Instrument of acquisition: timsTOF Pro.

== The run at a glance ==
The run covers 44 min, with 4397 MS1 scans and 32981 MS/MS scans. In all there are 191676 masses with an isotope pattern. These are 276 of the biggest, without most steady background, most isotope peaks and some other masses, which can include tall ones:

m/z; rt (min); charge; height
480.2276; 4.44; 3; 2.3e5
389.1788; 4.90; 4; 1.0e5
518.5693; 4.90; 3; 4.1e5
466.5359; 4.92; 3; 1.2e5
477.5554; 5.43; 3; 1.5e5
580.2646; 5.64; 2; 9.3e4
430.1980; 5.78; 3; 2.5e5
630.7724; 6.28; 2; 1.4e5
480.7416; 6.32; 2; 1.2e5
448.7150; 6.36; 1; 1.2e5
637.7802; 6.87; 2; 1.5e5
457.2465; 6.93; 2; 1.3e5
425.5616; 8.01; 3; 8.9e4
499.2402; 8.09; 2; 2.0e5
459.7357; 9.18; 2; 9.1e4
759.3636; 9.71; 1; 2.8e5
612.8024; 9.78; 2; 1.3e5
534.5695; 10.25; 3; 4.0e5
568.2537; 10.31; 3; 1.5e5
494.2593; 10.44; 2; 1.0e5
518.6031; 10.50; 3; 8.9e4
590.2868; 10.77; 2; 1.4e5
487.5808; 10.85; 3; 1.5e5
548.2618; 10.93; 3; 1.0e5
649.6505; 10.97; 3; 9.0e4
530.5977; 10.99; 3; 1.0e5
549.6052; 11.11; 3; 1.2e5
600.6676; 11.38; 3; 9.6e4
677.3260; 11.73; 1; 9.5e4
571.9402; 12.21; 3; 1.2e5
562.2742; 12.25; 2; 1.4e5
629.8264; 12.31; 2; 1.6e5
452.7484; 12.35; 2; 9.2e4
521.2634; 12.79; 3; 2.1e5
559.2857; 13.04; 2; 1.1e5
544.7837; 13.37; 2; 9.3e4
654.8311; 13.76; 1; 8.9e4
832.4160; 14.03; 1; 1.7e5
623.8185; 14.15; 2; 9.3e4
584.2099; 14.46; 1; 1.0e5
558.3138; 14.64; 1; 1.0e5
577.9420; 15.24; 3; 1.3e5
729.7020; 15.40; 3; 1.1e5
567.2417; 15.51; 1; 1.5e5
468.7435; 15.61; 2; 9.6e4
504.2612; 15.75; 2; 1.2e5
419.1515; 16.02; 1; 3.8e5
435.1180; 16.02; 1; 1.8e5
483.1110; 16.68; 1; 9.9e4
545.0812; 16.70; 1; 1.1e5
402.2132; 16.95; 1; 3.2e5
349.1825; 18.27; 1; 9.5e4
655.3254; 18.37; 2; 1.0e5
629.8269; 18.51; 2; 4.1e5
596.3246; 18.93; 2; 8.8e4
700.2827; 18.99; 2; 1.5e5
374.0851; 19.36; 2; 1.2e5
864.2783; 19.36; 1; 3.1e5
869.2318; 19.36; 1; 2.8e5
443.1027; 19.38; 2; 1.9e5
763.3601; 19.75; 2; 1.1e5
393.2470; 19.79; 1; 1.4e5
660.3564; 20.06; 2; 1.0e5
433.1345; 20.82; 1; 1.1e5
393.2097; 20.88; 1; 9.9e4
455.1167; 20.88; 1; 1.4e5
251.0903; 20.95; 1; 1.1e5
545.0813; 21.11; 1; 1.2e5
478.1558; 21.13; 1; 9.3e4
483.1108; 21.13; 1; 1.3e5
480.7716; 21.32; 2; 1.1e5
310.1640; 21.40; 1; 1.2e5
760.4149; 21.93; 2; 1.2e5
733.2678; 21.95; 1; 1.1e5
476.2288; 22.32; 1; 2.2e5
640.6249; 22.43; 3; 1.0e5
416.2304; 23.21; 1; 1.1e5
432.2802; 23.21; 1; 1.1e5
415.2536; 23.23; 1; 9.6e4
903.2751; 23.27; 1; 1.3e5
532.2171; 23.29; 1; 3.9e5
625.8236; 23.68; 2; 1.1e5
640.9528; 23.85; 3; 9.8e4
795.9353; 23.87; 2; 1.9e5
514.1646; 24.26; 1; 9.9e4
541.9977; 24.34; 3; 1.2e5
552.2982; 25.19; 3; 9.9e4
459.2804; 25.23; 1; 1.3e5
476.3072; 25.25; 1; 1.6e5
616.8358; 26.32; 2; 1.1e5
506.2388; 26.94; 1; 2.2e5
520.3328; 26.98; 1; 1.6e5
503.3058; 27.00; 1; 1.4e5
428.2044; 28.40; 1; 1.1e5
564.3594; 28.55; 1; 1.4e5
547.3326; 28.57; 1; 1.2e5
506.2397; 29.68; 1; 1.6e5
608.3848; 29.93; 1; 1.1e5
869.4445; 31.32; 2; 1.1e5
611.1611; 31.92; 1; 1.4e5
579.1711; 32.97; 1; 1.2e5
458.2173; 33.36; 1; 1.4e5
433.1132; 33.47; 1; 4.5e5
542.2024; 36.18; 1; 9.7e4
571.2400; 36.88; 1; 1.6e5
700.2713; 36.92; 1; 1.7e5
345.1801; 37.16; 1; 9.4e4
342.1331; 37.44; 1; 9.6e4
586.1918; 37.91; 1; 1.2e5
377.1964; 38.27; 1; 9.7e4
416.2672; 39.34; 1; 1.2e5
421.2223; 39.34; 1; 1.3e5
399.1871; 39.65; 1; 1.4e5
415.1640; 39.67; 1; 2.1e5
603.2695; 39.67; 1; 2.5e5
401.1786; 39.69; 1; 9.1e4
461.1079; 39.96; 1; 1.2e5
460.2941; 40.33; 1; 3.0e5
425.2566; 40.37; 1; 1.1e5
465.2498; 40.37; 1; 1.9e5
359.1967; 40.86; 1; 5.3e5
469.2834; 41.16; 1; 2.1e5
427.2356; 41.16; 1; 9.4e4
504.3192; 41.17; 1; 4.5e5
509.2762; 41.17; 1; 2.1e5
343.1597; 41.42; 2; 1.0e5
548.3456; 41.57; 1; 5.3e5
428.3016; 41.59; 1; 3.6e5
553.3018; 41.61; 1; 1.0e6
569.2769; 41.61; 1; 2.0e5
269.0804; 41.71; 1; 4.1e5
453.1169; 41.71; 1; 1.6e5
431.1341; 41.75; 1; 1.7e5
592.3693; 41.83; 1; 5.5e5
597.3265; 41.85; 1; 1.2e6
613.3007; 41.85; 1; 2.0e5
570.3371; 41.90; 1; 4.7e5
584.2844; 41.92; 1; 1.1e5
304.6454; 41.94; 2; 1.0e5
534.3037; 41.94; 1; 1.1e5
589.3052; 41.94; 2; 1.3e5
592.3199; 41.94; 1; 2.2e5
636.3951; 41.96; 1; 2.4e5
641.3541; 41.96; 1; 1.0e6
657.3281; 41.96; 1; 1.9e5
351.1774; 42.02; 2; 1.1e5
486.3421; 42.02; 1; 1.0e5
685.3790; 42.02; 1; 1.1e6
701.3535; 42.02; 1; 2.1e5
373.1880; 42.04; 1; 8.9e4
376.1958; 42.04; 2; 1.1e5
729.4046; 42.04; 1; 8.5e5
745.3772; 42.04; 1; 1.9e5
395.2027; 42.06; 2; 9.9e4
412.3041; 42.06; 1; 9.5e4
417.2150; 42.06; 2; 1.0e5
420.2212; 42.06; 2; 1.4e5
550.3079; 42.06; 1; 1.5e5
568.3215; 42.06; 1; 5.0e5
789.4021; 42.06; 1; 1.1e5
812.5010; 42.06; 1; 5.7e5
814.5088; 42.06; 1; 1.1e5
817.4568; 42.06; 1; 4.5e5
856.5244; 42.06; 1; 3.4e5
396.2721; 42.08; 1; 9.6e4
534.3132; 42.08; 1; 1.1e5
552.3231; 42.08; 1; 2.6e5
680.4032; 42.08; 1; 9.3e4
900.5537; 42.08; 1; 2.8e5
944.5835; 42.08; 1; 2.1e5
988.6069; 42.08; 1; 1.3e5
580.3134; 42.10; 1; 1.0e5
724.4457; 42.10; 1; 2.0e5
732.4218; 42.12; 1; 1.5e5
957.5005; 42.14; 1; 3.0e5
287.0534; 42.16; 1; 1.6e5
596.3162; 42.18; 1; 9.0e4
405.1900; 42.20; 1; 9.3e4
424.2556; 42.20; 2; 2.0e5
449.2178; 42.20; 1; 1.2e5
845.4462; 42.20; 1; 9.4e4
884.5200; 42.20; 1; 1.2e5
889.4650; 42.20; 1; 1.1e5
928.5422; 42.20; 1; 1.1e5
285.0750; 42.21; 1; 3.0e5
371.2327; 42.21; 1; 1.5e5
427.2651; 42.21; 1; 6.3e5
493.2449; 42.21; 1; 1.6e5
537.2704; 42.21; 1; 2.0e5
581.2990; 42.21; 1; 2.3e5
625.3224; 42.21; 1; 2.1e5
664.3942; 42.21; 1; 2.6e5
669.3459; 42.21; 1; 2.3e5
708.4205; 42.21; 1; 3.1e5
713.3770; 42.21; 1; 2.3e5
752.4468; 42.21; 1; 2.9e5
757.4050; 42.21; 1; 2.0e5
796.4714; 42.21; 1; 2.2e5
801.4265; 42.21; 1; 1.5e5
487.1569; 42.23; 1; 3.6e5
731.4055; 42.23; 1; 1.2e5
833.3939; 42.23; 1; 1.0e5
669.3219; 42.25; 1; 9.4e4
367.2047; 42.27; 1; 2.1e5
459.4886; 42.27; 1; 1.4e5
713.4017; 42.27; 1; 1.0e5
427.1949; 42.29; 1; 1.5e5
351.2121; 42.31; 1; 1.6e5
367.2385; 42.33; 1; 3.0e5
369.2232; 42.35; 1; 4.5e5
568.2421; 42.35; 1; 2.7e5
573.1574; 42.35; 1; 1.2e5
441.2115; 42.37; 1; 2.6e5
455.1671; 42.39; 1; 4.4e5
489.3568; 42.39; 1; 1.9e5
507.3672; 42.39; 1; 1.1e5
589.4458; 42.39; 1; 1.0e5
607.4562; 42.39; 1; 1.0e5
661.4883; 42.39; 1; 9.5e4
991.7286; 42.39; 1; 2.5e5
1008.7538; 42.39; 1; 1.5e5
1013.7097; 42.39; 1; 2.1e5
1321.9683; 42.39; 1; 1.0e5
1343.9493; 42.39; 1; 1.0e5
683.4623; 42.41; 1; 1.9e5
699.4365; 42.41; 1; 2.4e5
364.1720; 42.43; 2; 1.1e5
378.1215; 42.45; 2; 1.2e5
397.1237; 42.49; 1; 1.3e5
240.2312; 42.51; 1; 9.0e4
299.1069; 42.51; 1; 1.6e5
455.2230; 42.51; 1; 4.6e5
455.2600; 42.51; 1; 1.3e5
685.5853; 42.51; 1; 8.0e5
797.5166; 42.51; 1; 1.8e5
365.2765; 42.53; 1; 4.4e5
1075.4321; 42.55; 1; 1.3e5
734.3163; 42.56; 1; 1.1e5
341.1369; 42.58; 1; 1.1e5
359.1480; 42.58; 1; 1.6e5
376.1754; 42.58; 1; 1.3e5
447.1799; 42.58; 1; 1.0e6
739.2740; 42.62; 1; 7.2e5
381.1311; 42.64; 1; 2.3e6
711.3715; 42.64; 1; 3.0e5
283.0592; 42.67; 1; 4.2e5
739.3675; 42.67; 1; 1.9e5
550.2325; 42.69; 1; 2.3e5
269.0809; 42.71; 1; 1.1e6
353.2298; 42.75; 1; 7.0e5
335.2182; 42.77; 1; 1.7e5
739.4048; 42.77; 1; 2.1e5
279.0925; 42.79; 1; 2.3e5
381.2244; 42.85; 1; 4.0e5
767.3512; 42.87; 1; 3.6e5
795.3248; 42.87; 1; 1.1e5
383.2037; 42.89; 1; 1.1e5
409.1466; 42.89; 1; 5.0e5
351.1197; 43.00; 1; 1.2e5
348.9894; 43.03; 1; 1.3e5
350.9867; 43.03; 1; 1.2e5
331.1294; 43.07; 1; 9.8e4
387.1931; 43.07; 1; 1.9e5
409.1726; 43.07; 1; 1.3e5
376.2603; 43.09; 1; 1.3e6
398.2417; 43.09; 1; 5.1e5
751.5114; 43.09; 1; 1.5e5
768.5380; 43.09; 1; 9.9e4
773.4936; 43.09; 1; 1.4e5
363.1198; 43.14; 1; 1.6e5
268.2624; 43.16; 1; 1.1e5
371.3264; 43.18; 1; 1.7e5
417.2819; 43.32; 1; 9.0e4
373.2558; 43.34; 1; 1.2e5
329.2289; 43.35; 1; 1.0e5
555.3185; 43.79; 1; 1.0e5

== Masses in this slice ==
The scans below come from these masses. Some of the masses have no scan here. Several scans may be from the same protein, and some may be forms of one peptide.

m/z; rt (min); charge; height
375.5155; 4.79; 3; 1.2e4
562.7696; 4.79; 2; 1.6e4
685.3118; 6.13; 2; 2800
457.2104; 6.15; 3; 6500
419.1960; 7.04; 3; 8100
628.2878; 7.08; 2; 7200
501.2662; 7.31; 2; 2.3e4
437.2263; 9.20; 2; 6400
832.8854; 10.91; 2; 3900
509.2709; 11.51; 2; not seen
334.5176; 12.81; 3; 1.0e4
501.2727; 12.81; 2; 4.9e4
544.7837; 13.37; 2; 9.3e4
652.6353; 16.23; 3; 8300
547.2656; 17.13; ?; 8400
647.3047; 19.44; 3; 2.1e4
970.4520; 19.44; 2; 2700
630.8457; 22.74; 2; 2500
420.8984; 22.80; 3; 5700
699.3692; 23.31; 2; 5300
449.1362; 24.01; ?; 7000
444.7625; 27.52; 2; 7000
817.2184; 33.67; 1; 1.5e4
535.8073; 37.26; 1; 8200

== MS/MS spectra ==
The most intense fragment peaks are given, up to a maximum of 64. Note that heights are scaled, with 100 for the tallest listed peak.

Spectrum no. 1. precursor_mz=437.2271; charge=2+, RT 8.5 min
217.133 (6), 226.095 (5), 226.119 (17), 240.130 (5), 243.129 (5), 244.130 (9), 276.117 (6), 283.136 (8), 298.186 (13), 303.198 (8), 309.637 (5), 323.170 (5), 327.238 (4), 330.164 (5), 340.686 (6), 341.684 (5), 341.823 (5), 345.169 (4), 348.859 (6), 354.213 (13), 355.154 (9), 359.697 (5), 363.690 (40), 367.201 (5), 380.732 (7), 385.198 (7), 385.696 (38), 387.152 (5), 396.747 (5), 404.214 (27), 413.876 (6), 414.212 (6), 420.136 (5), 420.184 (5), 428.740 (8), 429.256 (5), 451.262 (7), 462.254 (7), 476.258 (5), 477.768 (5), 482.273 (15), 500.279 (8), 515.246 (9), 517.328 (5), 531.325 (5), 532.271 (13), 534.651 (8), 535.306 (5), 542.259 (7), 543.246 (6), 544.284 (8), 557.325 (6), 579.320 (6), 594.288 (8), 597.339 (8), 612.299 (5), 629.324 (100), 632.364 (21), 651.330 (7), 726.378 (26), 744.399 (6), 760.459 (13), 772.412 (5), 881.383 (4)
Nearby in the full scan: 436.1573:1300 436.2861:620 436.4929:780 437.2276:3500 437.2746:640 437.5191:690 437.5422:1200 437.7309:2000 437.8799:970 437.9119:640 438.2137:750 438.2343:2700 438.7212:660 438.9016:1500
Top candidate: FPPQKQE
Confidence: confident
Other candidates: nothing close
From: NADPH-dependent aldehyde reductase 1, chloroplastic-like (LOC101506833, A0A1S2XVM2)
Assignments: 217.133 = a2+, 276.117 = y2+, 323.170 = internal-PPQ, 354.213 = internal-PQK, 363.690 = y6++, 404.214 = y3+, 451.262 = internal-PPQK, 482.273 = internal-PQKQ, 515.246 = y4-NH3+, 532.271 = y4+, 579.320 = internal-PPQKQ, 612.299 = y5-NH3+, 629.324 = y5+, 726.378 = y6+

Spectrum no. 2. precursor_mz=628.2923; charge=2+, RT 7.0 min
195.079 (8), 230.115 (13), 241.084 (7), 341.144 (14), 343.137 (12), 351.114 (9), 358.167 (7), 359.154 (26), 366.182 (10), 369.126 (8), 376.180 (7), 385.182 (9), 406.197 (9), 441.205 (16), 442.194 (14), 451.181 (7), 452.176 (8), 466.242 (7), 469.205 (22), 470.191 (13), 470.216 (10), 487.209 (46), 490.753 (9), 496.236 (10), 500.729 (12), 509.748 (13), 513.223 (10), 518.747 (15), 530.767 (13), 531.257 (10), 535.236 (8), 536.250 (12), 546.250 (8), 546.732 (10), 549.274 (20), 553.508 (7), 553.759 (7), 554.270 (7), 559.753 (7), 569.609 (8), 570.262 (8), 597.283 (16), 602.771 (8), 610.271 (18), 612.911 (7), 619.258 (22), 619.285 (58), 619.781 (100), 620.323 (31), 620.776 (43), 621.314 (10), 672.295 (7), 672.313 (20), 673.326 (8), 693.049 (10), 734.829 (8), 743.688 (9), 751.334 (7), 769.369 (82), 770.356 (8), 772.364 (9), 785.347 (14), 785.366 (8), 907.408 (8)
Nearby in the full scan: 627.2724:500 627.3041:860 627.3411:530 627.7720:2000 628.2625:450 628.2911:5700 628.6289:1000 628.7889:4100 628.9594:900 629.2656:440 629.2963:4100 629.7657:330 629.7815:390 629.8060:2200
Top candidate: QETQPGKEHAM
Confidence: confident
Other candidates: nothing close
From: NADPH-dependent aldehyde reductase 1, chloroplastic-like (LOC101506833, A0A1S2XVM2)
Assignments: 230.115 = a2+, 241.084 = b2-NH3+, 341.144 = b3-H2O+, 359.154 = b3+, 376.180 = y7-H2O++, 385.182 = y7++, 441.205 = b8-NH3++, 469.205 = b4-H2O+, 470.191 = b4-NH3+, 487.209 = b4+, 549.274 = internal-PGKEH, 553.759 = b10++, 597.283 = y5-H2O+, 619.285 = precursor-H2O++, 619.781 = precursor-NH3++, 672.313 = y6+, 751.334 = y7-H2O+, 769.369 = b7+

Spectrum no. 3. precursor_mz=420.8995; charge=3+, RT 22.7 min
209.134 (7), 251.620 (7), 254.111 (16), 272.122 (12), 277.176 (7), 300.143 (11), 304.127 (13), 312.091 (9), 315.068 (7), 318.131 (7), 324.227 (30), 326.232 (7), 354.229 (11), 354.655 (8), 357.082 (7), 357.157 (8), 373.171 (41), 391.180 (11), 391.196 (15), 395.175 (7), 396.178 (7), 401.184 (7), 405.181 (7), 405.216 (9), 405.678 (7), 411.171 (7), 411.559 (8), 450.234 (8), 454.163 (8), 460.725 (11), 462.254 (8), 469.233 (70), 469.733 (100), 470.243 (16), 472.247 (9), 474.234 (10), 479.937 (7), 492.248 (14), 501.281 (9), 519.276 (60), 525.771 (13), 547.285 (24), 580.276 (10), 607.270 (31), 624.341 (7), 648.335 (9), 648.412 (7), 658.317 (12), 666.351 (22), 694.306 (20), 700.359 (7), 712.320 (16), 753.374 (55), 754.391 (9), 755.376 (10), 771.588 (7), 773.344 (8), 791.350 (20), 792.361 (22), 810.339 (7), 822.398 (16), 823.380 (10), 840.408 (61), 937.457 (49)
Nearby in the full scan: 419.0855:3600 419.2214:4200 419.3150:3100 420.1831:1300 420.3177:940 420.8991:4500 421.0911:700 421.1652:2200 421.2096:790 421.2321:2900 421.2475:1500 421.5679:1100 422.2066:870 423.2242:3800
Top candidate: PLIPSSFKEDK
Confidence: confident
Other candidates: nothing close
From: NADPH-dependent aldehyde reductase 1, chloroplastic-like (LOC101506833, A0A1S2XVM2)
Assignments: 254.111 = internal-PSS-H2O, 272.122 = internal-PSS, 324.227 = b3+, 373.171 = y3-H2O+, 391.180 = y3+, 450.234 = internal-SSFK, 460.725 = y8-NH3++, 469.233 = y8++, 519.276 = y4+, 525.771 = y9++, 547.285 = internal-PSSFK, 648.335 = y5-H2O+, 666.351 = y5+, 753.374 = y6+, 822.398 = y7-H2O+, 823.380 = y7-NH3+, 840.408 = y7+, 937.457 = y8+

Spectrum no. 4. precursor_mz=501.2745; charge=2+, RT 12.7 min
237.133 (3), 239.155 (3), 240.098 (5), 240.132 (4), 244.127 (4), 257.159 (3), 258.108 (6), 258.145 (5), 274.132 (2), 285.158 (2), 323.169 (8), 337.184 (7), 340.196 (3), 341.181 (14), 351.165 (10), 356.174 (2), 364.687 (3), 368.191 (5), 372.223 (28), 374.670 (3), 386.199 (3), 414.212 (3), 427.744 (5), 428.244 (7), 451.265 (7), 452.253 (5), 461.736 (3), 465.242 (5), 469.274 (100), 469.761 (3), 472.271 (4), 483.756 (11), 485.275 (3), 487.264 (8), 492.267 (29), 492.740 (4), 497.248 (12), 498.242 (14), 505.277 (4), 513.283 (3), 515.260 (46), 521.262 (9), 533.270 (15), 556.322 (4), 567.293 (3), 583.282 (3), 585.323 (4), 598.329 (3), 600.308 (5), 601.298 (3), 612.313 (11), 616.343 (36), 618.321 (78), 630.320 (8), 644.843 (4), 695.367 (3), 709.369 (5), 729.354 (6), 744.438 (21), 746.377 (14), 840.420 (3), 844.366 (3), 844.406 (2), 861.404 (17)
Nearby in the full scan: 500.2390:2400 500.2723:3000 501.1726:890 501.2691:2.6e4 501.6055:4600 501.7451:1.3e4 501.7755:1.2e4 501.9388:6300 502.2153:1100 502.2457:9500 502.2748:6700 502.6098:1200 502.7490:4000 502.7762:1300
Top candidate: EQKFPPQK
Confidence: confident
Other candidates: nothing close
From: NADPH-dependent aldehyde reductase 1, chloroplastic-like (LOC101506833, A0A1S2XVM2)
Assignments: 240.098 = b2-H2O+, 257.159 = y2-H2O+, 258.108 = b2+, 258.145 = y2-NH3+, 323.169 = internal-PPQ, 368.191 = b3-H2O+, 372.223 = y3+, 386.199 = b3+, 451.265 = y4-H2O+, 452.253 = y4-NH3+, 469.274 = y4+, 492.267 = precursor-H2O++, 505.277 = a4+, 515.260 = b4-H2O+, 533.270 = b4+, 612.313 = b5-H2O+, 616.343 = y5+, 630.320 = b5+, 709.369 = b6-H2O+, 744.438 = y6+

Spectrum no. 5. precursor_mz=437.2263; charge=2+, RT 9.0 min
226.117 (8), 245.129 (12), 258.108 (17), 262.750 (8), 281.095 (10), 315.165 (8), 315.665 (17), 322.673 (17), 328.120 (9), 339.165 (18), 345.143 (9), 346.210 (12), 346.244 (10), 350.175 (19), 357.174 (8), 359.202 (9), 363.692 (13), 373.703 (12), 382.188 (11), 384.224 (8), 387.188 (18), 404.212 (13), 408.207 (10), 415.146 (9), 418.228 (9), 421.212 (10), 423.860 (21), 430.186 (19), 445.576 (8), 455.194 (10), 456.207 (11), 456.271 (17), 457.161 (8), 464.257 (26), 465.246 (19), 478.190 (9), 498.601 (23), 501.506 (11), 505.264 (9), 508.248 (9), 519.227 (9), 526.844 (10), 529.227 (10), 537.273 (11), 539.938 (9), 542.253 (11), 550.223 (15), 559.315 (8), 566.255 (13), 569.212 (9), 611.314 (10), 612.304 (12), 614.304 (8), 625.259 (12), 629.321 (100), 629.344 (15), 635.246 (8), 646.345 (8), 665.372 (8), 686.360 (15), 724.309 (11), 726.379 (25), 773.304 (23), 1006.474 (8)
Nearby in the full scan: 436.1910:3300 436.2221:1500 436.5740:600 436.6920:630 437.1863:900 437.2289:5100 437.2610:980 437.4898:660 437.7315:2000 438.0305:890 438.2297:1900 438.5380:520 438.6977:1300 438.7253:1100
The same precursor as scan 1 and at about the same time. Shared peaks include that scan's y3+, y5+ and y6++.
Top candidate: FPPQKQE
Confidence: confident
Other candidates: nothing close
From: NADPH-dependent aldehyde reductase 1, chloroplastic-like (LOC101506833, A0A1S2XVM2)
Assignments: 245.129 = b2+, 258.108 = y2-H2O+, 315.165 = y5++, 363.692 = y6++, 387.188 = y3-NH3+, 404.212 = y3+, 611.314 = y5-H2O+, 612.304 = y5-NH3+, 629.321 = y5+, 726.379 = b6+

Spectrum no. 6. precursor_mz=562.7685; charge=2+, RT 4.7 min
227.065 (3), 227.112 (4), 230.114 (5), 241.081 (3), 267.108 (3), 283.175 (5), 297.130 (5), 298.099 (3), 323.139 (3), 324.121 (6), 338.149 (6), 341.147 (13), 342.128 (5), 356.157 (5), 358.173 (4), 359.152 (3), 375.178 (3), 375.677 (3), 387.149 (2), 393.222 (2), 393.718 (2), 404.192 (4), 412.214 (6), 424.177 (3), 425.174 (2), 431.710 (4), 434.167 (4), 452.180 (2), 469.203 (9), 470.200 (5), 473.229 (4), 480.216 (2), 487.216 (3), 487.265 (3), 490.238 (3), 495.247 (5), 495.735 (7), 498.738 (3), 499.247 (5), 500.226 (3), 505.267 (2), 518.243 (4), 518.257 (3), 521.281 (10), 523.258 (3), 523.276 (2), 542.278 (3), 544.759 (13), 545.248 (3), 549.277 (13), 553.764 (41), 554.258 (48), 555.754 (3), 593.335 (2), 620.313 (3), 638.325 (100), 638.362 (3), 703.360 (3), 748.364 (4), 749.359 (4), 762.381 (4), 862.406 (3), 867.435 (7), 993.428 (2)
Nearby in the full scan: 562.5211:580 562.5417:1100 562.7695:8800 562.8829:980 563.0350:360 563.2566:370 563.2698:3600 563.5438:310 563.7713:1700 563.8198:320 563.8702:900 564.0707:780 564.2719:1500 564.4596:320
Top candidate: QETQPGKEHA
Confidence: confident
Other candidates: nothing close
From: NADPH-dependent aldehyde reductase 1, chloroplastic-like (LOC101506833, A0A1S2XVM2)
Assignments: 227.112 = y2+, 230.114 = a2+, 241.081 = b2-NH3+, 267.108 = internal-EH, 283.175 = internal-PGK, 338.149 = y3-H2O+, 341.147 = b3-H2O+, 342.128 = b3-NH3+, 356.157 = y3+, 359.152 = b3+, 375.178 = y7-NH3++, 412.214 = internal-PGKE, 469.203 = b4-H2O+, 487.216 = b4+, 498.738 = y9++, 518.243 = b9++, 523.258 = y5-H2O+, 549.277 = internal-PGKEH, 553.764 = precursor-H2O++, 554.258 = precursor-NH3++, 620.313 = y6-H2O+, 638.325 = y6+, 748.364 = y7-H2O+, 749.359 = y7-NH3+, 867.435 = y8+

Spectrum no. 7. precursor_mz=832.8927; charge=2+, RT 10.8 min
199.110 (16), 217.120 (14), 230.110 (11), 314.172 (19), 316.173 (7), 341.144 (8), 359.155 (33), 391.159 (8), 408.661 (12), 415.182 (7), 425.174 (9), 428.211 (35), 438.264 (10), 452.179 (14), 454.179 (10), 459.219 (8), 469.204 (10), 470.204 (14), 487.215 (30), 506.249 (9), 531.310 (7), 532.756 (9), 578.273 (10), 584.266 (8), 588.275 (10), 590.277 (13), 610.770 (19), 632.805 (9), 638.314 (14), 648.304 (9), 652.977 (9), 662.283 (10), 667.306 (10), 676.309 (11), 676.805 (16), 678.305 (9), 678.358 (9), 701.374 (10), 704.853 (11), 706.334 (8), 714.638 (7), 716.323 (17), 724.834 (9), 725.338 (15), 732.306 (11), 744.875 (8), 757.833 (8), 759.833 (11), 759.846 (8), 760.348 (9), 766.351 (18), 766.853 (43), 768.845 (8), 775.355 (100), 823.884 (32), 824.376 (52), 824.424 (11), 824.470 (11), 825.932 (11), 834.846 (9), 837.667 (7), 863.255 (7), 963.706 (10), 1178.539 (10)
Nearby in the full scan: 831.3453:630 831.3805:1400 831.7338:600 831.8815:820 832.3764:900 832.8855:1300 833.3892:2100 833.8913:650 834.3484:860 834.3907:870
Against scan 6, this peptide measures about 540.25 Da heavier. Recurring here: that scan's b3+ and b4+. Moved by the same mass, divided by the ion's charge: that scan's y9++ to 768.845 (y14++ here).
Top candidate: QETQPGKEHAMNPTP
Confidence: confident
Other candidates: nothing close
From: NADPH-dependent aldehyde reductase 1, chloroplastic-like (LOC101506833, A0A1S2XVM2)
Assignments: 199.110 = y2-H2O+, 217.120 = y2+, 230.110 = a2+, 314.172 = y3+, 341.144 = b3-H2O+, 359.155 = b3+, 428.211 = y4+, 459.219 = a4+, 469.204 = b4-H2O+, 487.215 = b4+, 584.266 = b5+, 610.770 = b11-NH3++, 667.306 = b12-H2O++, 676.309 = b12++, 676.805 = b12++ 13C, 716.323 = b13-NH3++, 724.834 = b13++, 725.338 = b13++ 13C, 759.846 = y14-H2O++, 760.348 = y14-NH3++, 766.351 = b14-H2O++, 766.853 = b14-NH3++, 768.845 = y14++, 775.355 = b14++, 823.884 = precursor-H2O++, 824.376 = precursor-NH3++, 1178.539 = y11+

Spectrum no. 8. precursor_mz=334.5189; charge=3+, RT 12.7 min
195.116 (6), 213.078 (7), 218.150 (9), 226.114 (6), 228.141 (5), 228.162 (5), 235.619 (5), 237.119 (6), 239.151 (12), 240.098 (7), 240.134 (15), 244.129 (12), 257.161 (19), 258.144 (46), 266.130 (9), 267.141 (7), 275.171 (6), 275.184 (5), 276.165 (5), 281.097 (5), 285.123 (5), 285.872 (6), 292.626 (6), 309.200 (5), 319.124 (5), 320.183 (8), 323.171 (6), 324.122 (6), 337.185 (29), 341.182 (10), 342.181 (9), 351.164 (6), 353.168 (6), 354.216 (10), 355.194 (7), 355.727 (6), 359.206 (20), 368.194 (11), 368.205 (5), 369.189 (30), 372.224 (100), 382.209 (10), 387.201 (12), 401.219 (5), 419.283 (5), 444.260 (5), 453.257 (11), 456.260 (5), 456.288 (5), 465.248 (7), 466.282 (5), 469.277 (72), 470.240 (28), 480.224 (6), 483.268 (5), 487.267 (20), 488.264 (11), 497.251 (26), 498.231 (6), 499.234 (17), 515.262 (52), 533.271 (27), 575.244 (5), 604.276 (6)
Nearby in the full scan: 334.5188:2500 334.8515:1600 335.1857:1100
Same neutral mass as scan 4, in a different charge state and at about the same time. Shared peaks include scan 4's b4+, y3+ and y4+.
Top candidate: EQKFPPQK
Confidence: probable
Other candidates: nothing close
From: NADPH-dependent aldehyde reductase 1, chloroplastic-like (LOC101506833, A0A1S2XVM2)
Assignments: 240.098 = b2-H2O+, 257.161 = y2-H2O+, 258.144 = y2-NH3+, 267.141 = b4++, 275.171 = y2+, 323.171 = internal-PPQ, 342.181 = internal-FPP, 354.216 = y3-H2O+, 355.194 = y3-NH3+, 368.194 = b3-H2O+, 372.224 = y3+, 469.277 = y4+, 470.240 = internal-FPPQ, 515.262 = b4-H2O+, 533.271 = b4+

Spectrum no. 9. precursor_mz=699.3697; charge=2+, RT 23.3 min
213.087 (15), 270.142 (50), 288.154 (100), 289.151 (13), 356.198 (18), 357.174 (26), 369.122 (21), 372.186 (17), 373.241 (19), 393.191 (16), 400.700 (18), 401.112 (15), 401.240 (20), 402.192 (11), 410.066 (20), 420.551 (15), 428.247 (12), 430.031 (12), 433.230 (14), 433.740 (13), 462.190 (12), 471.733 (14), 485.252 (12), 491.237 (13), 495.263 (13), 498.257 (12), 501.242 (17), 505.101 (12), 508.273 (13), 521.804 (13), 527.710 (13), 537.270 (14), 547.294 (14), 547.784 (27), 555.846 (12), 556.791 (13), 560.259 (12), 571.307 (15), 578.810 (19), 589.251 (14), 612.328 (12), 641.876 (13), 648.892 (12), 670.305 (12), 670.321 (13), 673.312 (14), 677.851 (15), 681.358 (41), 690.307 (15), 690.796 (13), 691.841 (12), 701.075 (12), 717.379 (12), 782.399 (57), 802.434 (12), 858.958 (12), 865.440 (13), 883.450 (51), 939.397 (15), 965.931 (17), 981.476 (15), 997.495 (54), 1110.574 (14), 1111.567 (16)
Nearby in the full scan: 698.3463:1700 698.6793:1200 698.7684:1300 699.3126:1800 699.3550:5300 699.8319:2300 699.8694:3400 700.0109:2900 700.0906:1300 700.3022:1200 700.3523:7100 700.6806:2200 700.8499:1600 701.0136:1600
Top candidate: SSIINTTSVNAYK
Confidence: confident
Other candidates: nothing close
From: NADPH-dependent aldehyde reductase 1, chloroplastic-like (LOC101506833, A0A1S2XVM2)
Assignments: 270.142 = b3-H2O+, 288.154 = b3+, 372.186 = internal-SVNA, 401.240 = b4+, 428.247 = internal-SIIN, 433.230 = y8-H2O++, 495.263 = y4+, 498.257 = b5-NH3+, 612.328 = y11++, 681.358 = y6+, 717.379 = b7+, 782.399 = y7+, 865.440 = y8-H2O+, 883.450 = y8+, 997.495 = y9+, 1110.574 = y10+

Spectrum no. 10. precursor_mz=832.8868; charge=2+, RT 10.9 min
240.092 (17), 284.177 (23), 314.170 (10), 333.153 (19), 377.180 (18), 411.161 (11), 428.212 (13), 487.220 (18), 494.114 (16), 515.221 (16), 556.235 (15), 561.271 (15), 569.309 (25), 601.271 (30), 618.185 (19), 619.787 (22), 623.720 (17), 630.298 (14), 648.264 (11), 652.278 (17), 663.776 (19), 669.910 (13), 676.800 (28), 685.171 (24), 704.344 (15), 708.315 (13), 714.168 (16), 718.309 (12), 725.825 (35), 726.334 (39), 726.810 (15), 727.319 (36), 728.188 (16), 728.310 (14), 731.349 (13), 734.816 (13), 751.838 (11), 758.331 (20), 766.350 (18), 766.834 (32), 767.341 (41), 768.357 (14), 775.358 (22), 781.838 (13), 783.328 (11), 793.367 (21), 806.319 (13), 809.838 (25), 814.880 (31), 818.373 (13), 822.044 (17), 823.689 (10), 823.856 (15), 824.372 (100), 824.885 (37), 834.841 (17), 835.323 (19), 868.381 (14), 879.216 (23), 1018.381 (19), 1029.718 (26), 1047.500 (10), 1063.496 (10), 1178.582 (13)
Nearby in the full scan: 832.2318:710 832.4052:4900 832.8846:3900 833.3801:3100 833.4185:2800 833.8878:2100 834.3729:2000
The same precursor as scan 7 and at about the same time. Recurring here: that scan's b4+, b14++, y3+ and y4+.
Top candidate: QETQPGKEHAMNPTP
Confidence: confident
Other candidates: nothing close
From: NADPH-dependent aldehyde reductase 1, chloroplastic-like (LOC101506833, A0A1S2XVM2)
Assignments: 314.170 = y3+, 428.212 = y4+, 487.220 = b4+, 630.298 = y6+, 704.344 = y13++, 766.350 = b14-H2O++, 766.834 = b14-NH3++, 767.341 = y7+, 775.358 = b14++, 824.372 = precursor-NH3++, 1063.496 = y10-H2O+, 1178.582 = y11+

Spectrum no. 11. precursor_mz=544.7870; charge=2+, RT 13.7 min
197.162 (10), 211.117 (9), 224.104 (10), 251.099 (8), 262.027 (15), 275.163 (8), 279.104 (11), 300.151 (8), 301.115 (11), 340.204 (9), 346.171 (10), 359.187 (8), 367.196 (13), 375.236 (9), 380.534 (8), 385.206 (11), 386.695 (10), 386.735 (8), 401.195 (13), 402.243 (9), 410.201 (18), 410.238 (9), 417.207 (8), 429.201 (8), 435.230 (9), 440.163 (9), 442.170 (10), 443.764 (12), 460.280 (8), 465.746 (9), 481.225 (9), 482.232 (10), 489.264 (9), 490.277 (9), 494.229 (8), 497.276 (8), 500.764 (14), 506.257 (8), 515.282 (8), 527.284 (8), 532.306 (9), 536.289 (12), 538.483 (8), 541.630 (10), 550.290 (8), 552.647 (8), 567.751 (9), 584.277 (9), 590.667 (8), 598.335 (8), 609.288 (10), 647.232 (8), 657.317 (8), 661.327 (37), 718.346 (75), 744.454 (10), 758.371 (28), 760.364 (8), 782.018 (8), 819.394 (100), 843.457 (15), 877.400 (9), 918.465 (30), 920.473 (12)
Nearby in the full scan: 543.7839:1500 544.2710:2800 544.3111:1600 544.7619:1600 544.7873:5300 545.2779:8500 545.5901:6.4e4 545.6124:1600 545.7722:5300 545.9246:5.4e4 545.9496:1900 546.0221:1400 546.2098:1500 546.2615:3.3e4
Top candidate: AVVTGGDSGIGR
Confidence: probable
Other candidates: nothing close
From: NADPH-dependent aldehyde reductase 1, chloroplastic-like (LOC101506833, A0A1S2XVM2)
Assignments: 401.195 = y9-H2O++, 402.243 = y4+, 410.201 = y9++, 410.238 = b5-H2O+, 661.327 = y7+, 718.346 = y8+, 819.394 = y9+, 918.465 = y10+

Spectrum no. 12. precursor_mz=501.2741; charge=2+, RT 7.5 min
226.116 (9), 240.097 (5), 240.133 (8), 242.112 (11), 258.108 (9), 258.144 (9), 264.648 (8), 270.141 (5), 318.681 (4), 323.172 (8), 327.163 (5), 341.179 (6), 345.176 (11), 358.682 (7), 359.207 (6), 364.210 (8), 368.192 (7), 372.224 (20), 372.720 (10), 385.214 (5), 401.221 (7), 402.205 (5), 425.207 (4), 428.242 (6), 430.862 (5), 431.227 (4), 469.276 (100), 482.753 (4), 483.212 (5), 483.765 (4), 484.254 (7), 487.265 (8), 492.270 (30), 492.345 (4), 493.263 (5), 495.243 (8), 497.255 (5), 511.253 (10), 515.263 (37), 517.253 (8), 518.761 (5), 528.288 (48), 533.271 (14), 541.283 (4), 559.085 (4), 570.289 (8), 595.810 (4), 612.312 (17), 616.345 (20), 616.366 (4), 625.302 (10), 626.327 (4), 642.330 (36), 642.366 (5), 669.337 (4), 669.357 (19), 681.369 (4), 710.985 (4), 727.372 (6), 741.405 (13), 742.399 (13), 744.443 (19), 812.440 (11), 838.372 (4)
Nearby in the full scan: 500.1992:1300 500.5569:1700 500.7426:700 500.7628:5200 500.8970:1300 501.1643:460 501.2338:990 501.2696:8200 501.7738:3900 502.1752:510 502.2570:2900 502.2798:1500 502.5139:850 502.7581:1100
The same precursor as scan 4, but 5 min earlier. The peaks in common include scan 4's b2+, b4+, y3+, y4+, y5+ and y6+.
Top candidate: EQKFPPQK
Confidence: confident
Other candidates: nothing close
From: NADPH-dependent aldehyde reductase 1, chloroplastic-like (LOC101506833, A0A1S2XVM2)
Assignments: 226.116 = internal-PQ, 240.097 = b2-H2O+, 258.108 = b2+, 258.144 = y2-NH3+, 323.172 = internal-PPQ, 364.210 = y6-NH3++, 368.192 = b3-H2O+, 372.224 = y3+, 372.720 = y6++, 428.242 = y7-NH3++, 469.276 = y4+, 492.270 = precursor-H2O++, 515.263 = b4-H2O+, 533.271 = b4+, 612.312 = b5-H2O+, 616.345 = y5+, 727.372 = b6+, 744.443 = y6+

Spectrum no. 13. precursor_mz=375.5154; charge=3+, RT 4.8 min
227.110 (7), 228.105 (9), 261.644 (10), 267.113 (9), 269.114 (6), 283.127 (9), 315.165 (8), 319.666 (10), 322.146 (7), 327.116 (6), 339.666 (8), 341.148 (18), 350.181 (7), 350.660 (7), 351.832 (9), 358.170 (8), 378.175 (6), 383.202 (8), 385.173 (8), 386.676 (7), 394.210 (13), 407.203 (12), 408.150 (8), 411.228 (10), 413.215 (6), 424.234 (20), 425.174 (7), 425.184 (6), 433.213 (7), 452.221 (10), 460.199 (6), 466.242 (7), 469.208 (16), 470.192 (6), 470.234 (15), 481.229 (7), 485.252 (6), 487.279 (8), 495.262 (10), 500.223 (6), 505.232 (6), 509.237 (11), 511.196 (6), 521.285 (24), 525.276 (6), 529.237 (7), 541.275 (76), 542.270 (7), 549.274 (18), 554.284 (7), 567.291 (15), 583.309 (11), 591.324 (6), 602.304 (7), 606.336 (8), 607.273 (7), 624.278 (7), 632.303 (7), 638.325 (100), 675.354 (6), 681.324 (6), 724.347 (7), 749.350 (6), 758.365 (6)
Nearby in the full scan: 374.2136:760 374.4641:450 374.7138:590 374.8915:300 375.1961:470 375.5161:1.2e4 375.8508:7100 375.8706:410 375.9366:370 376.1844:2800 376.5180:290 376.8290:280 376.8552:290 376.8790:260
Top candidate: QETQPGKEHA
Confidence: probable
Other candidates: nothing close
From: NADPH-dependent aldehyde reductase 1, chloroplastic-like (LOC101506833, A0A1S2XVM2)
Assignments: 227.110 = y2+, 315.165 = internal-GKE, 319.666 = y6++, 341.148 = b3-H2O+, 466.242 = y4-H2O+, 469.208 = b4-H2O+, 470.192 = b4-NH3+, 509.237 = b9-H2O++, 541.275 = y5+, 549.274 = internal-PGKEH, 638.325 = y6+, 749.350 = y7-NH3+

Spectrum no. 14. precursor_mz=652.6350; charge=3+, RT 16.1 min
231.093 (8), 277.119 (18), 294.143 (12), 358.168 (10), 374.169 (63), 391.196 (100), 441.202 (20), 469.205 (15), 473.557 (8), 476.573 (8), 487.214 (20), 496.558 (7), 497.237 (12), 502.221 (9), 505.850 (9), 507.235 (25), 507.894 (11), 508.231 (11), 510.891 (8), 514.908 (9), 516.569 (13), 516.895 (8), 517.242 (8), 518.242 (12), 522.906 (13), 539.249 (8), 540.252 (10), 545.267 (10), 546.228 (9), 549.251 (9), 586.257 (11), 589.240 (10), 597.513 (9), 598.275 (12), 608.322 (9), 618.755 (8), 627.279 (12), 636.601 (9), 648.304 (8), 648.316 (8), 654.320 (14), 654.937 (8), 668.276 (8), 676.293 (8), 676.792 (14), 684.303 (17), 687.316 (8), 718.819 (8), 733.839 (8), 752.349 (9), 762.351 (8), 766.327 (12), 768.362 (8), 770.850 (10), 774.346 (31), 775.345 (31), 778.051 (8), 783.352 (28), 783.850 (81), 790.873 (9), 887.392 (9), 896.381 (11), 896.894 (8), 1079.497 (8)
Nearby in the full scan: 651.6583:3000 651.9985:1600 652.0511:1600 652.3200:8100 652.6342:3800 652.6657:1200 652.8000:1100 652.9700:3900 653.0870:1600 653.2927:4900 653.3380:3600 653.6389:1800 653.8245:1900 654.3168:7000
Top candidate: QETQPGKEHAM[Oxidation]NPTPQF
Confidence: probable
Other candidates: nothing close
From: NADPH-dependent aldehyde reductase 1, chloroplastic-like (LOC101506833, A0A1S2XVM2)
Assignments: 277.119 = y2-NH3+, 294.143 = y2+, 374.169 = y3-NH3+, 391.196 = y3+, 441.202 = b8-NH3++, 469.205 = b4-H2O+, 487.214 = b4+, 518.242 = b9++, 627.279 = b11++, 684.303 = b12++, 752.349 = b7-NH3+, 774.346 = b14-H2O++, 783.352 = b14++, 887.392 = b16-NH3++

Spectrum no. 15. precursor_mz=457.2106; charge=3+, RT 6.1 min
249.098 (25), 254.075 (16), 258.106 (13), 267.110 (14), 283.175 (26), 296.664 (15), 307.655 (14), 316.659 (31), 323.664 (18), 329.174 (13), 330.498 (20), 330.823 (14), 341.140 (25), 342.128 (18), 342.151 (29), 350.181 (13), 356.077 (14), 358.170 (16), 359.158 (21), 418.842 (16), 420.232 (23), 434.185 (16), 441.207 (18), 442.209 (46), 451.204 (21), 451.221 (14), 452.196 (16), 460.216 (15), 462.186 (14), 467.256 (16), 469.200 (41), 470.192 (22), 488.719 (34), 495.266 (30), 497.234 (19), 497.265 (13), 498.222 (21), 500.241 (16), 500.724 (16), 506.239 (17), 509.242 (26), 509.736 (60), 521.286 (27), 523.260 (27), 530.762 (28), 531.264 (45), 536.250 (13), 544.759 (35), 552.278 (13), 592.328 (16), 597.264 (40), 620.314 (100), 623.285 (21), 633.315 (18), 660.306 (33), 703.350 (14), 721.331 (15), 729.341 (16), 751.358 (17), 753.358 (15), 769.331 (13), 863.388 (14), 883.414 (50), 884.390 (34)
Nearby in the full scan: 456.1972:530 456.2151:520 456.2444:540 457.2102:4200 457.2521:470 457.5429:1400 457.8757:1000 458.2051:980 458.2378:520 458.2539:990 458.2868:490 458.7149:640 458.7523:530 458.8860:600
Top candidate: QETQPGKEHAMN
Confidence: likely
Other candidates: nothing close
From: NADPH-dependent aldehyde reductase 1, chloroplastic-like (LOC101506833, A0A1S2XVM2), if the peptide is right
Assignments: 258.106 = b2+, 283.175 = internal-PGK, 342.128 = b3-NH3+, 359.158 = b3+, 441.207 = b8-NH3++, 442.209 = y8++, 451.204 = precursor-H2O+++, 469.200 = b4-H2O+, 470.192 = b4-NH3+, 497.234 = y9-H2O++, 506.239 = y9++, 509.242 = b9-H2O++, 509.736 = b9-NH3++, 544.759 = b10-H2O++, 620.314 = internal-PGKEHA, 623.285 = b6-H2O+, 729.341 = y6+, 769.331 = y7-NH3+, 883.414 = y8+

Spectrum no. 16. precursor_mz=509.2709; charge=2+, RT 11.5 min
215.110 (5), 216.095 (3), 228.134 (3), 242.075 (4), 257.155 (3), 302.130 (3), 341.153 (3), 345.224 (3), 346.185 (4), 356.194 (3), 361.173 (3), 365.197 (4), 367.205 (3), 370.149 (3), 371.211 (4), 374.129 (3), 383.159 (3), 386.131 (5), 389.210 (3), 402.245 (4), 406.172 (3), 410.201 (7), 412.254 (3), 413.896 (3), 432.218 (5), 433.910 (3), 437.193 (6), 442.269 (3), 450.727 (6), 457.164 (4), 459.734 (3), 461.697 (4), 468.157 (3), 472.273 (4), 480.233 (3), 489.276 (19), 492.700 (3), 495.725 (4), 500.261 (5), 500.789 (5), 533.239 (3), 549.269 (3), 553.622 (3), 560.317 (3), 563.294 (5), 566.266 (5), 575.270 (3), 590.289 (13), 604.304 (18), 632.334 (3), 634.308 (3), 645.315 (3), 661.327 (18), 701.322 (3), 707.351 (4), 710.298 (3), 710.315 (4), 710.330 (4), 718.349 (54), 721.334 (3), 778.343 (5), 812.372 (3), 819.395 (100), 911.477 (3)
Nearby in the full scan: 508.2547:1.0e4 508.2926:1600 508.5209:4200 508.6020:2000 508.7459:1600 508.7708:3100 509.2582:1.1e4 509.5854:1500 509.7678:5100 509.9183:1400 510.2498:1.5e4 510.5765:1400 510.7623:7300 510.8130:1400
Compared with scan 11, the neutral mass is about 71.03 Da lighter. Shared peaks include scan 11's y4+, y7+, y8+, y9+ and y9++.
Top candidate: VVTGGDSGIGR
Confidence: confident
Other candidates: nothing close
From: NADPH-dependent aldehyde reductase 1, chloroplastic-like (LOC101506833, A0A1S2XVM2)
Assignments: 215.110 = y2-NH3+, 228.134 = internal-GIG, 345.224 = y3+, 402.245 = y4+, 410.201 = y9++, 450.727 = y10-H2O++, 459.734 = y10++, 489.276 = y5+, 500.261 = precursor-H2O++, 604.304 = y6+, 661.327 = y7+, 701.322 = y8-NH3+, 718.349 = y8+, 819.395 = y9+

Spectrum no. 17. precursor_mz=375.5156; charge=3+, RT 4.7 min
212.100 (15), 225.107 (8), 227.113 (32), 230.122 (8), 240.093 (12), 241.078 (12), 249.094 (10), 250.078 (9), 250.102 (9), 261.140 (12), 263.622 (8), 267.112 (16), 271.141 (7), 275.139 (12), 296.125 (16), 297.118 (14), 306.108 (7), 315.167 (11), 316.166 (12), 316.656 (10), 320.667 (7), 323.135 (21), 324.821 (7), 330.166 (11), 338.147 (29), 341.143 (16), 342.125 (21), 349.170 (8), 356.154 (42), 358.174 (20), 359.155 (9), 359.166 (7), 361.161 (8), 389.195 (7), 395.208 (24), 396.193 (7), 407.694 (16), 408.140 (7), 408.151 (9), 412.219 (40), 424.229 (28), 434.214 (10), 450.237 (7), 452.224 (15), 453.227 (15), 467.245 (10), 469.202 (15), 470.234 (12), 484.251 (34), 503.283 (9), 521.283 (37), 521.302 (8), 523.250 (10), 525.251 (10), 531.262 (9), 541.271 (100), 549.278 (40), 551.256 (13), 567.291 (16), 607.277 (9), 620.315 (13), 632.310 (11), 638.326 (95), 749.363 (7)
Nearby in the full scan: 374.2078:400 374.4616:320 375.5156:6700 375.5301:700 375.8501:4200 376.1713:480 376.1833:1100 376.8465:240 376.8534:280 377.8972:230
Same precursor as scan 13 and at about the same time. Recurring here: that scan's y2+, y5+ and y6+.
Top candidate: QETQPGKEHA
Confidence: confident
Other candidates: nothing close
From: NADPH-dependent aldehyde reductase 1, chloroplastic-like (LOC101506833, A0A1S2XVM2)
Assignments: 227.113 = y2+, 241.078 = b2-NH3+, 271.141 = y5++, 315.167 = internal-GKE, 338.147 = y3-H2O+, 341.143 = b3-H2O+, 342.125 = b3-NH3+, 356.154 = y3+, 359.155 = b3+, 412.219 = internal-PGKE, 434.214 = y8++, 452.224 = internal-GKEH, 469.202 = b4-H2O+, 484.251 = y4+, 541.271 = y5+, 549.278 = internal-PGKEH, 620.315 = y6-H2O+, 638.326 = y6+, 749.363 = y7-NH3+

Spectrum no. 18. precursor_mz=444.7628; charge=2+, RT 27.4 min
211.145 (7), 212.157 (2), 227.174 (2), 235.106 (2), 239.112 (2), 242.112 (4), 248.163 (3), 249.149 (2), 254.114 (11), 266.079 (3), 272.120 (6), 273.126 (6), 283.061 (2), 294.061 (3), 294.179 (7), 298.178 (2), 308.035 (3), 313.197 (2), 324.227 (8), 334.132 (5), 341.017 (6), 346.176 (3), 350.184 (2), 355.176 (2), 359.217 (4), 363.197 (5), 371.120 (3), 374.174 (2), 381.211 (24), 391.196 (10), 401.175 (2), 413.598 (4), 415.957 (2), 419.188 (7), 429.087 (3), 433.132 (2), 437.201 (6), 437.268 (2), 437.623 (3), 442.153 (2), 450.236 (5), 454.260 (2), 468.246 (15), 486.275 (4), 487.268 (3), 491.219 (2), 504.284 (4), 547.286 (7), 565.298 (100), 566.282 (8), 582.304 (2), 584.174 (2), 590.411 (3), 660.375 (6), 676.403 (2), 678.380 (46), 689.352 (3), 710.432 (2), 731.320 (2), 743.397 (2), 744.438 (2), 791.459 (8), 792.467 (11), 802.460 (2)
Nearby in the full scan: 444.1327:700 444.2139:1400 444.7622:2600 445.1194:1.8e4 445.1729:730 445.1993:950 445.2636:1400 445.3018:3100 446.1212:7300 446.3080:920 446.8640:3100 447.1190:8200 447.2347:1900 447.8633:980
Against scan 3, the neutral mass is about 372.17 Da lighter. The peaks in common include that scan's b3+. Moved by the same mass: scan 3's y5+ to 294.179 (y2+ here), y6+ to 381.211 (y3+ here), y7+ to 468.246 (y4+ here), y8+ to 565.298 (y5+ here).
Top candidate: PLIPSSFK
Confidence: confident
Other candidates: nothing close
From: NADPH-dependent aldehyde reductase 1, chloroplastic-like (LOC101506833, A0A1S2XVM2)
Assignments: 211.145 = b2+, 227.174 = internal-LI, 235.106 = internal-SF, 294.179 = y2+, 324.227 = b3+, 363.197 = y3-H2O+, 381.211 = y3+, 419.188 = internal-PSSF, 450.236 = y4-H2O+, 468.246 = y4+, 547.286 = y5-H2O+, 565.298 = y5+, 660.375 = y6-H2O+, 678.380 = y6+, 791.459 = y7+

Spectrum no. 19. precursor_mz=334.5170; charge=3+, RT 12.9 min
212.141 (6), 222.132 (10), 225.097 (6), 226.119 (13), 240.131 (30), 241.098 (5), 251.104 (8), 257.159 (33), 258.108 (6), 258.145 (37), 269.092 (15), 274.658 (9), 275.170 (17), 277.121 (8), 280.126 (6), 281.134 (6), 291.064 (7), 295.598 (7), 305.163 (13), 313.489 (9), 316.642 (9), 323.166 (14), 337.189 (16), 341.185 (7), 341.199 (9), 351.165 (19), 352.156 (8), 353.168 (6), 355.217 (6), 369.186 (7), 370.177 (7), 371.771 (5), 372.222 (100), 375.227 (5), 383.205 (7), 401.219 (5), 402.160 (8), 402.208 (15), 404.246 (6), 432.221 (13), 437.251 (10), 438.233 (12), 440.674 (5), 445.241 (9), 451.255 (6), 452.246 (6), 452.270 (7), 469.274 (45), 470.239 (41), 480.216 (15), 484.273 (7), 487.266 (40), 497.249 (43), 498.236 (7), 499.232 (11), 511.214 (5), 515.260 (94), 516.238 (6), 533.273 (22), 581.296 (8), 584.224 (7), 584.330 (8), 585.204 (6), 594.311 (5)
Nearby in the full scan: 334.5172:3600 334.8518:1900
Same neutral mass as scan 12, in a different charge state, but 5 min later. Shared peaks include scan 12's b2+, b4+, y3+ and y4+.
Top candidate: EQKFPPQK
Confidence: confident
Other candidates: nothing close
From: NADPH-dependent aldehyde reductase 1, chloroplastic-like (LOC101506833, A0A1S2XVM2)
Assignments: 257.159 = y2-H2O+, 258.108 = b2+, 258.145 = y2-NH3+, 275.170 = y2+, 372.222 = y3+, 452.246 = y4-NH3+, 469.274 = y4+, 470.239 = internal-FPPQ, 515.260 = b4-H2O+, 516.238 = b4-NH3+, 533.273 = b4+

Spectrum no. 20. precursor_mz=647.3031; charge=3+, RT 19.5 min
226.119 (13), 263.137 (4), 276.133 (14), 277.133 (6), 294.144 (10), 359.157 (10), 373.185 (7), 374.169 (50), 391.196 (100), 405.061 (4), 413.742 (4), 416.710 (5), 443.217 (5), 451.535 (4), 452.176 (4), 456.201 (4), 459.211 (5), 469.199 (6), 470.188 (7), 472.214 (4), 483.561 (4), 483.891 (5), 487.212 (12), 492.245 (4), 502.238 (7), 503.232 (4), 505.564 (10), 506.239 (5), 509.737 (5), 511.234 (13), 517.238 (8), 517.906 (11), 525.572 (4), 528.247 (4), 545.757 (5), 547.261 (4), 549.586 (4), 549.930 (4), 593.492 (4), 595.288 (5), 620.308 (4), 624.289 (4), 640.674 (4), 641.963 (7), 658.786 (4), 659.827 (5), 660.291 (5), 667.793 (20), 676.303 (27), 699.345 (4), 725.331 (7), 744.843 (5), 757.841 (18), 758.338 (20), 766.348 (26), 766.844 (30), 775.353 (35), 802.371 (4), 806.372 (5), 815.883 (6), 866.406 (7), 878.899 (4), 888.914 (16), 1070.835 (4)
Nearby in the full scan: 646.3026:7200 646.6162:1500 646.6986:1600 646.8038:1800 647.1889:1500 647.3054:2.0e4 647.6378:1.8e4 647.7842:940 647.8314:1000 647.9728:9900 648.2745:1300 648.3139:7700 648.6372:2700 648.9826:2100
Against scan 14, this peptide measures about 16.00 Da lighter. The peaks in common include scan 14's b4+, y2+ and y3+. Shifted by that mass, divided by the ion's charge: that scan's b12++ to 676.303, b14++ to 775.353.
Top candidate: QETQPGKEHAMNPTPQF
Confidence: probable
Other candidates: nothing close
From: NADPH-dependent aldehyde reductase 1, chloroplastic-like (LOC101506833, A0A1S2XVM2)
Assignments: 226.119 = internal-QP, 276.133 = y2-H2O+, 294.144 = y2+, 359.157 = b3+, 373.185 = y3-H2O+, 374.169 = y3-NH3+, 391.196 = y3+, 469.199 = b4-H2O+, 470.188 = b4-NH3+, 487.212 = b4+, 492.245 = y4+, 620.308 = internal-PGKEHA, 667.793 = b12-NH3++, 676.303 = b12++, 766.348 = b14-H2O++, 766.844 = b14-NH3++, 775.353 = b14++, 878.899 = b16-H2O++

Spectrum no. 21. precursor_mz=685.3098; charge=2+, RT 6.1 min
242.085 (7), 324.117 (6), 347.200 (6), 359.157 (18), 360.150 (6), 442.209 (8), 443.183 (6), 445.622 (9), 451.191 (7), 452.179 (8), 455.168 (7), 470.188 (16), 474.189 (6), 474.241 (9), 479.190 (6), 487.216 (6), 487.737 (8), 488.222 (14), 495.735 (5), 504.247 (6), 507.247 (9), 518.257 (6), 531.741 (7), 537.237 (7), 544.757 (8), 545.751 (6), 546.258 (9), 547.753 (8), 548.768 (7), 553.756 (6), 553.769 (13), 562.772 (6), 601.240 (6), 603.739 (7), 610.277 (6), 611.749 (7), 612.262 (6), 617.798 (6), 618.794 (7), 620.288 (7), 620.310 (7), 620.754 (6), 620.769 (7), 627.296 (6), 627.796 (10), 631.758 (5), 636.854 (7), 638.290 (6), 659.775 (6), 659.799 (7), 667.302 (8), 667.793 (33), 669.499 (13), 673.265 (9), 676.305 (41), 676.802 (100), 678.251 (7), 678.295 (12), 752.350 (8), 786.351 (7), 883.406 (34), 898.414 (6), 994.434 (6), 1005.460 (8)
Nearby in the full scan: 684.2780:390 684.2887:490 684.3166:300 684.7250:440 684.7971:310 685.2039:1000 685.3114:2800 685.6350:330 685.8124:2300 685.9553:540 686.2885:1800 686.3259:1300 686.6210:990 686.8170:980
Relative to scan 2, this peptide measures about 114.04 Da heavier. Recurring here: that scan's b3+, b4+ and b10++. Shifted by that mass, divided by the ion's charge: that scan's y6+ to 786.351 (y7+ here), y7++ to 442.209 (y8++ here).
Top candidate: QETQPGKEHAMN
Confidence: confident
Other candidates: nothing close
From: NADPH-dependent aldehyde reductase 1, chloroplastic-like (LOC101506833, A0A1S2XVM2)
Assignments: 359.157 = b3+, 442.209 = y8++, 455.168 = y4-NH3+, 470.188 = b4-NH3+, 487.216 = b4+, 544.757 = b10-H2O++, 547.753 = y10-H2O++, 553.769 = b10++, 601.240 = y5+, 610.277 = b11-H2O++, 676.305 = precursor-H2O++, 676.802 = precursor-NH3++, 752.350 = b7-NH3+, 786.351 = y7+, 883.406 = y8+, 898.414 = b8+, 994.434 = y9-NH3+

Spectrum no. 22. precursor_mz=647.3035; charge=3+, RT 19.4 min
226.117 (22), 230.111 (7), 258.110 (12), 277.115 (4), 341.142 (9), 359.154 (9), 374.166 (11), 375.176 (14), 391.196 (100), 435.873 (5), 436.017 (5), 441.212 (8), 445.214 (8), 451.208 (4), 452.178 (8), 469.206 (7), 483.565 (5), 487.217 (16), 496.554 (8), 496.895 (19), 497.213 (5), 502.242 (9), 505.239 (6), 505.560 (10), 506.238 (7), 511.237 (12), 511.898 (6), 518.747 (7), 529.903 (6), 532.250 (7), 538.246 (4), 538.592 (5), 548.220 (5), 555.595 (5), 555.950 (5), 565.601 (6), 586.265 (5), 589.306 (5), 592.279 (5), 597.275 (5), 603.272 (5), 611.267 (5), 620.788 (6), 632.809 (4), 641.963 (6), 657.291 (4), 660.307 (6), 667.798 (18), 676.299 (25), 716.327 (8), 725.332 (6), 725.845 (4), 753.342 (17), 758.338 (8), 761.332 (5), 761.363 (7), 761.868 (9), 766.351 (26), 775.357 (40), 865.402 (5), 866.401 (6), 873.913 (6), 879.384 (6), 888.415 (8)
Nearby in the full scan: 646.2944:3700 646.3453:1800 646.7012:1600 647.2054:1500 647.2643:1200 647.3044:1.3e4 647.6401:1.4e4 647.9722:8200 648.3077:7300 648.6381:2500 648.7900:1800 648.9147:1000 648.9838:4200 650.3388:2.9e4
The same precursor as scan 20 and at about the same time. The peaks in common include scan 20's b3+, b4+, b12++, b14++ and y3+.
Top candidate: QETQPGKEHAMNPTPQF
Confidence: probable
Other candidates: nothing close
From: NADPH-dependent aldehyde reductase 1, chloroplastic-like (LOC101506833, A0A1S2XVM2)
Assignments: 226.117 = internal-QP, 230.111 = a2+, 258.110 = b2+, 277.115 = y2-NH3+, 341.142 = b3-H2O+, 359.154 = b3+, 374.166 = y3-NH3+, 391.196 = y3+, 441.212 = b8-NH3++, 469.206 = b4-H2O+, 487.217 = b4+, 586.265 = y10++, 589.306 = y5+, 667.798 = b12-NH3++, 676.299 = b12++, 716.327 = b13-NH3++, 766.351 = b14-H2O++, 775.357 = b14++, 879.384 = b16-NH3++

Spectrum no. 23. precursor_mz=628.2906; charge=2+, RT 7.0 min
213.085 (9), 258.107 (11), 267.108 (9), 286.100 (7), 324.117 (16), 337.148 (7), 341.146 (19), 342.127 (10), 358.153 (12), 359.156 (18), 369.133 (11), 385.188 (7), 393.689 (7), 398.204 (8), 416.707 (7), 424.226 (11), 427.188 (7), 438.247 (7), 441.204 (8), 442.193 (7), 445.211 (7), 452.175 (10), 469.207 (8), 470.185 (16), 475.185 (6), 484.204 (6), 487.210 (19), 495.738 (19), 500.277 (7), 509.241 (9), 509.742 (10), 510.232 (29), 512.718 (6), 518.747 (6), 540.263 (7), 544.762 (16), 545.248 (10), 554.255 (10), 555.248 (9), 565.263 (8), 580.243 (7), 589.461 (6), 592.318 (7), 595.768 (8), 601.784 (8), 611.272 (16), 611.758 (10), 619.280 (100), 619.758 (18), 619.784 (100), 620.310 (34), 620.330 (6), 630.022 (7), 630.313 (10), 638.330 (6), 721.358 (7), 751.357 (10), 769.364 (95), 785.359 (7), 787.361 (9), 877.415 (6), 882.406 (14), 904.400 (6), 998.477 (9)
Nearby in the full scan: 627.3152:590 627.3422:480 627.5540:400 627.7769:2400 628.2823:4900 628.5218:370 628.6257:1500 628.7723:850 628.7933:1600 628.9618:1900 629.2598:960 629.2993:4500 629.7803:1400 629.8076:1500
Relative to scan 21, the neutral mass is about 114.04 Da lighter. The peaks in common include that scan's b3+ and b4+. Moved by the same mass: scan 21's y8+ to 769.364 (y7+ here).
Top candidate: QETQPGKEHAM
Confidence: confident
Other candidates: nothing close
From: NADPH-dependent aldehyde reductase 1, chloroplastic-like (LOC101506833, A0A1S2XVM2)
Assignments: 258.107 = b2+, 267.108 = internal-EH, 341.146 = b3-H2O+, 342.127 = b3-NH3+, 358.153 = y3+, 359.156 = b3+, 385.188 = b7++, 441.204 = b8-NH3++, 469.207 = b4-H2O+, 470.185 = b4-NH3+, 487.210 = b4+, 509.241 = b9-H2O++, 509.742 = b9-NH3++, 544.762 = b10-H2O++, 545.248 = b10-NH3++, 555.248 = y10-H2O++, 619.280 = precursor-H2O++, 619.784 = precursor-NH3++, 620.310 = internal-PGKEHA, 751.357 = y7-H2O+, 769.364 = y7+, 998.477 = y9+

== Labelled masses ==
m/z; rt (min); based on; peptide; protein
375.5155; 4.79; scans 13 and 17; QETQPGKEHA; NADPH-dependent aldehyde reductase 1, chloroplastic-like (A0A1S2XVM2)
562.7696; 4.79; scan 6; QETQPGKEHA; NADPH-dependent aldehyde reductase 1, chloroplastic-like (A0A1S2XVM2)
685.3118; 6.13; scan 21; QETQPGKEHAMN; NADPH-dependent aldehyde reductase 1, chloroplastic-like (A0A1S2XVM2)
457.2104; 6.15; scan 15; QETQPGKEHAMN (uncertain); NADPH-dependent aldehyde reductase 1, chloroplastic-like (A0A1S2XVM2), if the peptide is right
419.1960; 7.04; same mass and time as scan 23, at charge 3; QETQPGKEHAM; NADPH-dependent aldehyde reductase 1, chloroplastic-like (A0A1S2XVM2)
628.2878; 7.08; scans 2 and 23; QETQPGKEHAM; NADPH-dependent aldehyde reductase 1, chloroplastic-like (A0A1S2XVM2)
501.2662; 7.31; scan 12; EQKFPPQK; NADPH-dependent aldehyde reductase 1, chloroplastic-like (A0A1S2XVM2)
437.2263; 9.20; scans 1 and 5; FPPQKQE; NADPH-dependent aldehyde reductase 1, chloroplastic-like (A0A1S2XVM2)
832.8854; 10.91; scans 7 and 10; QETQPGKEHAMNPTP; NADPH-dependent aldehyde reductase 1, chloroplastic-like (A0A1S2XVM2)
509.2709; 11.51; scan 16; VVTGGDSGIGR; NADPH-dependent aldehyde reductase 1, chloroplastic-like (A0A1S2XVM2)
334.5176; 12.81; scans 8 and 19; EQKFPPQK; NADPH-dependent aldehyde reductase 1, chloroplastic-like (A0A1S2XVM2)
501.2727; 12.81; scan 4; EQKFPPQK; NADPH-dependent aldehyde reductase 1, chloroplastic-like (A0A1S2XVM2)
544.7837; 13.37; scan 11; AVVTGGDSGIGR; NADPH-dependent aldehyde reductase 1, chloroplastic-like (A0A1S2XVM2)
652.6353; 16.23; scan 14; QETQPGKEHAM[Oxidation]NPTPQF; NADPH-dependent aldehyde reductase 1, chloroplastic-like (A0A1S2XVM2)
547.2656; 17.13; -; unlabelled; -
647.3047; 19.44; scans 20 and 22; QETQPGKEHAMNPTPQF; NADPH-dependent aldehyde reductase 1, chloroplastic-like (A0A1S2XVM2)
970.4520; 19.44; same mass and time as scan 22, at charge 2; QETQPGKEHAMNPTPQF; NADPH-dependent aldehyde reductase 1, chloroplastic-like (A0A1S2XVM2)
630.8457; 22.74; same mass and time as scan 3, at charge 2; PLIPSSFKEDK; NADPH-dependent aldehyde reductase 1, chloroplastic-like (A0A1S2XVM2)
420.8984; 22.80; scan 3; PLIPSSFKEDK; NADPH-dependent aldehyde reductase 1, chloroplastic-like (A0A1S2XVM2)
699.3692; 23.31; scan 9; SSIINTTSVNAYK; NADPH-dependent aldehyde reductase 1, chloroplastic-like (A0A1S2XVM2)
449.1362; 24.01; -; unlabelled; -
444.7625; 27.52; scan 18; PLIPSSFK; NADPH-dependent aldehyde reductase 1, chloroplastic-like (A0A1S2XVM2)
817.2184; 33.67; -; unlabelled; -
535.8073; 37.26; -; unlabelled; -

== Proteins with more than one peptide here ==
- Scans 1, 2, 3, 4, 5, 6, 7, 8, 9, 10, 11, 12, 13, 14, 16, 17, 18, 19, 20, 21, 22 and 23: 12 peptides of NADPH-dependent aldehyde reductase 1, chloroplastic-like (LOC101506833, A0A1S2XVM2). These scans cover residues 36-60, 76-87, 208-220 and 264-274 of its 324 residues. Scan 15 may belong here too.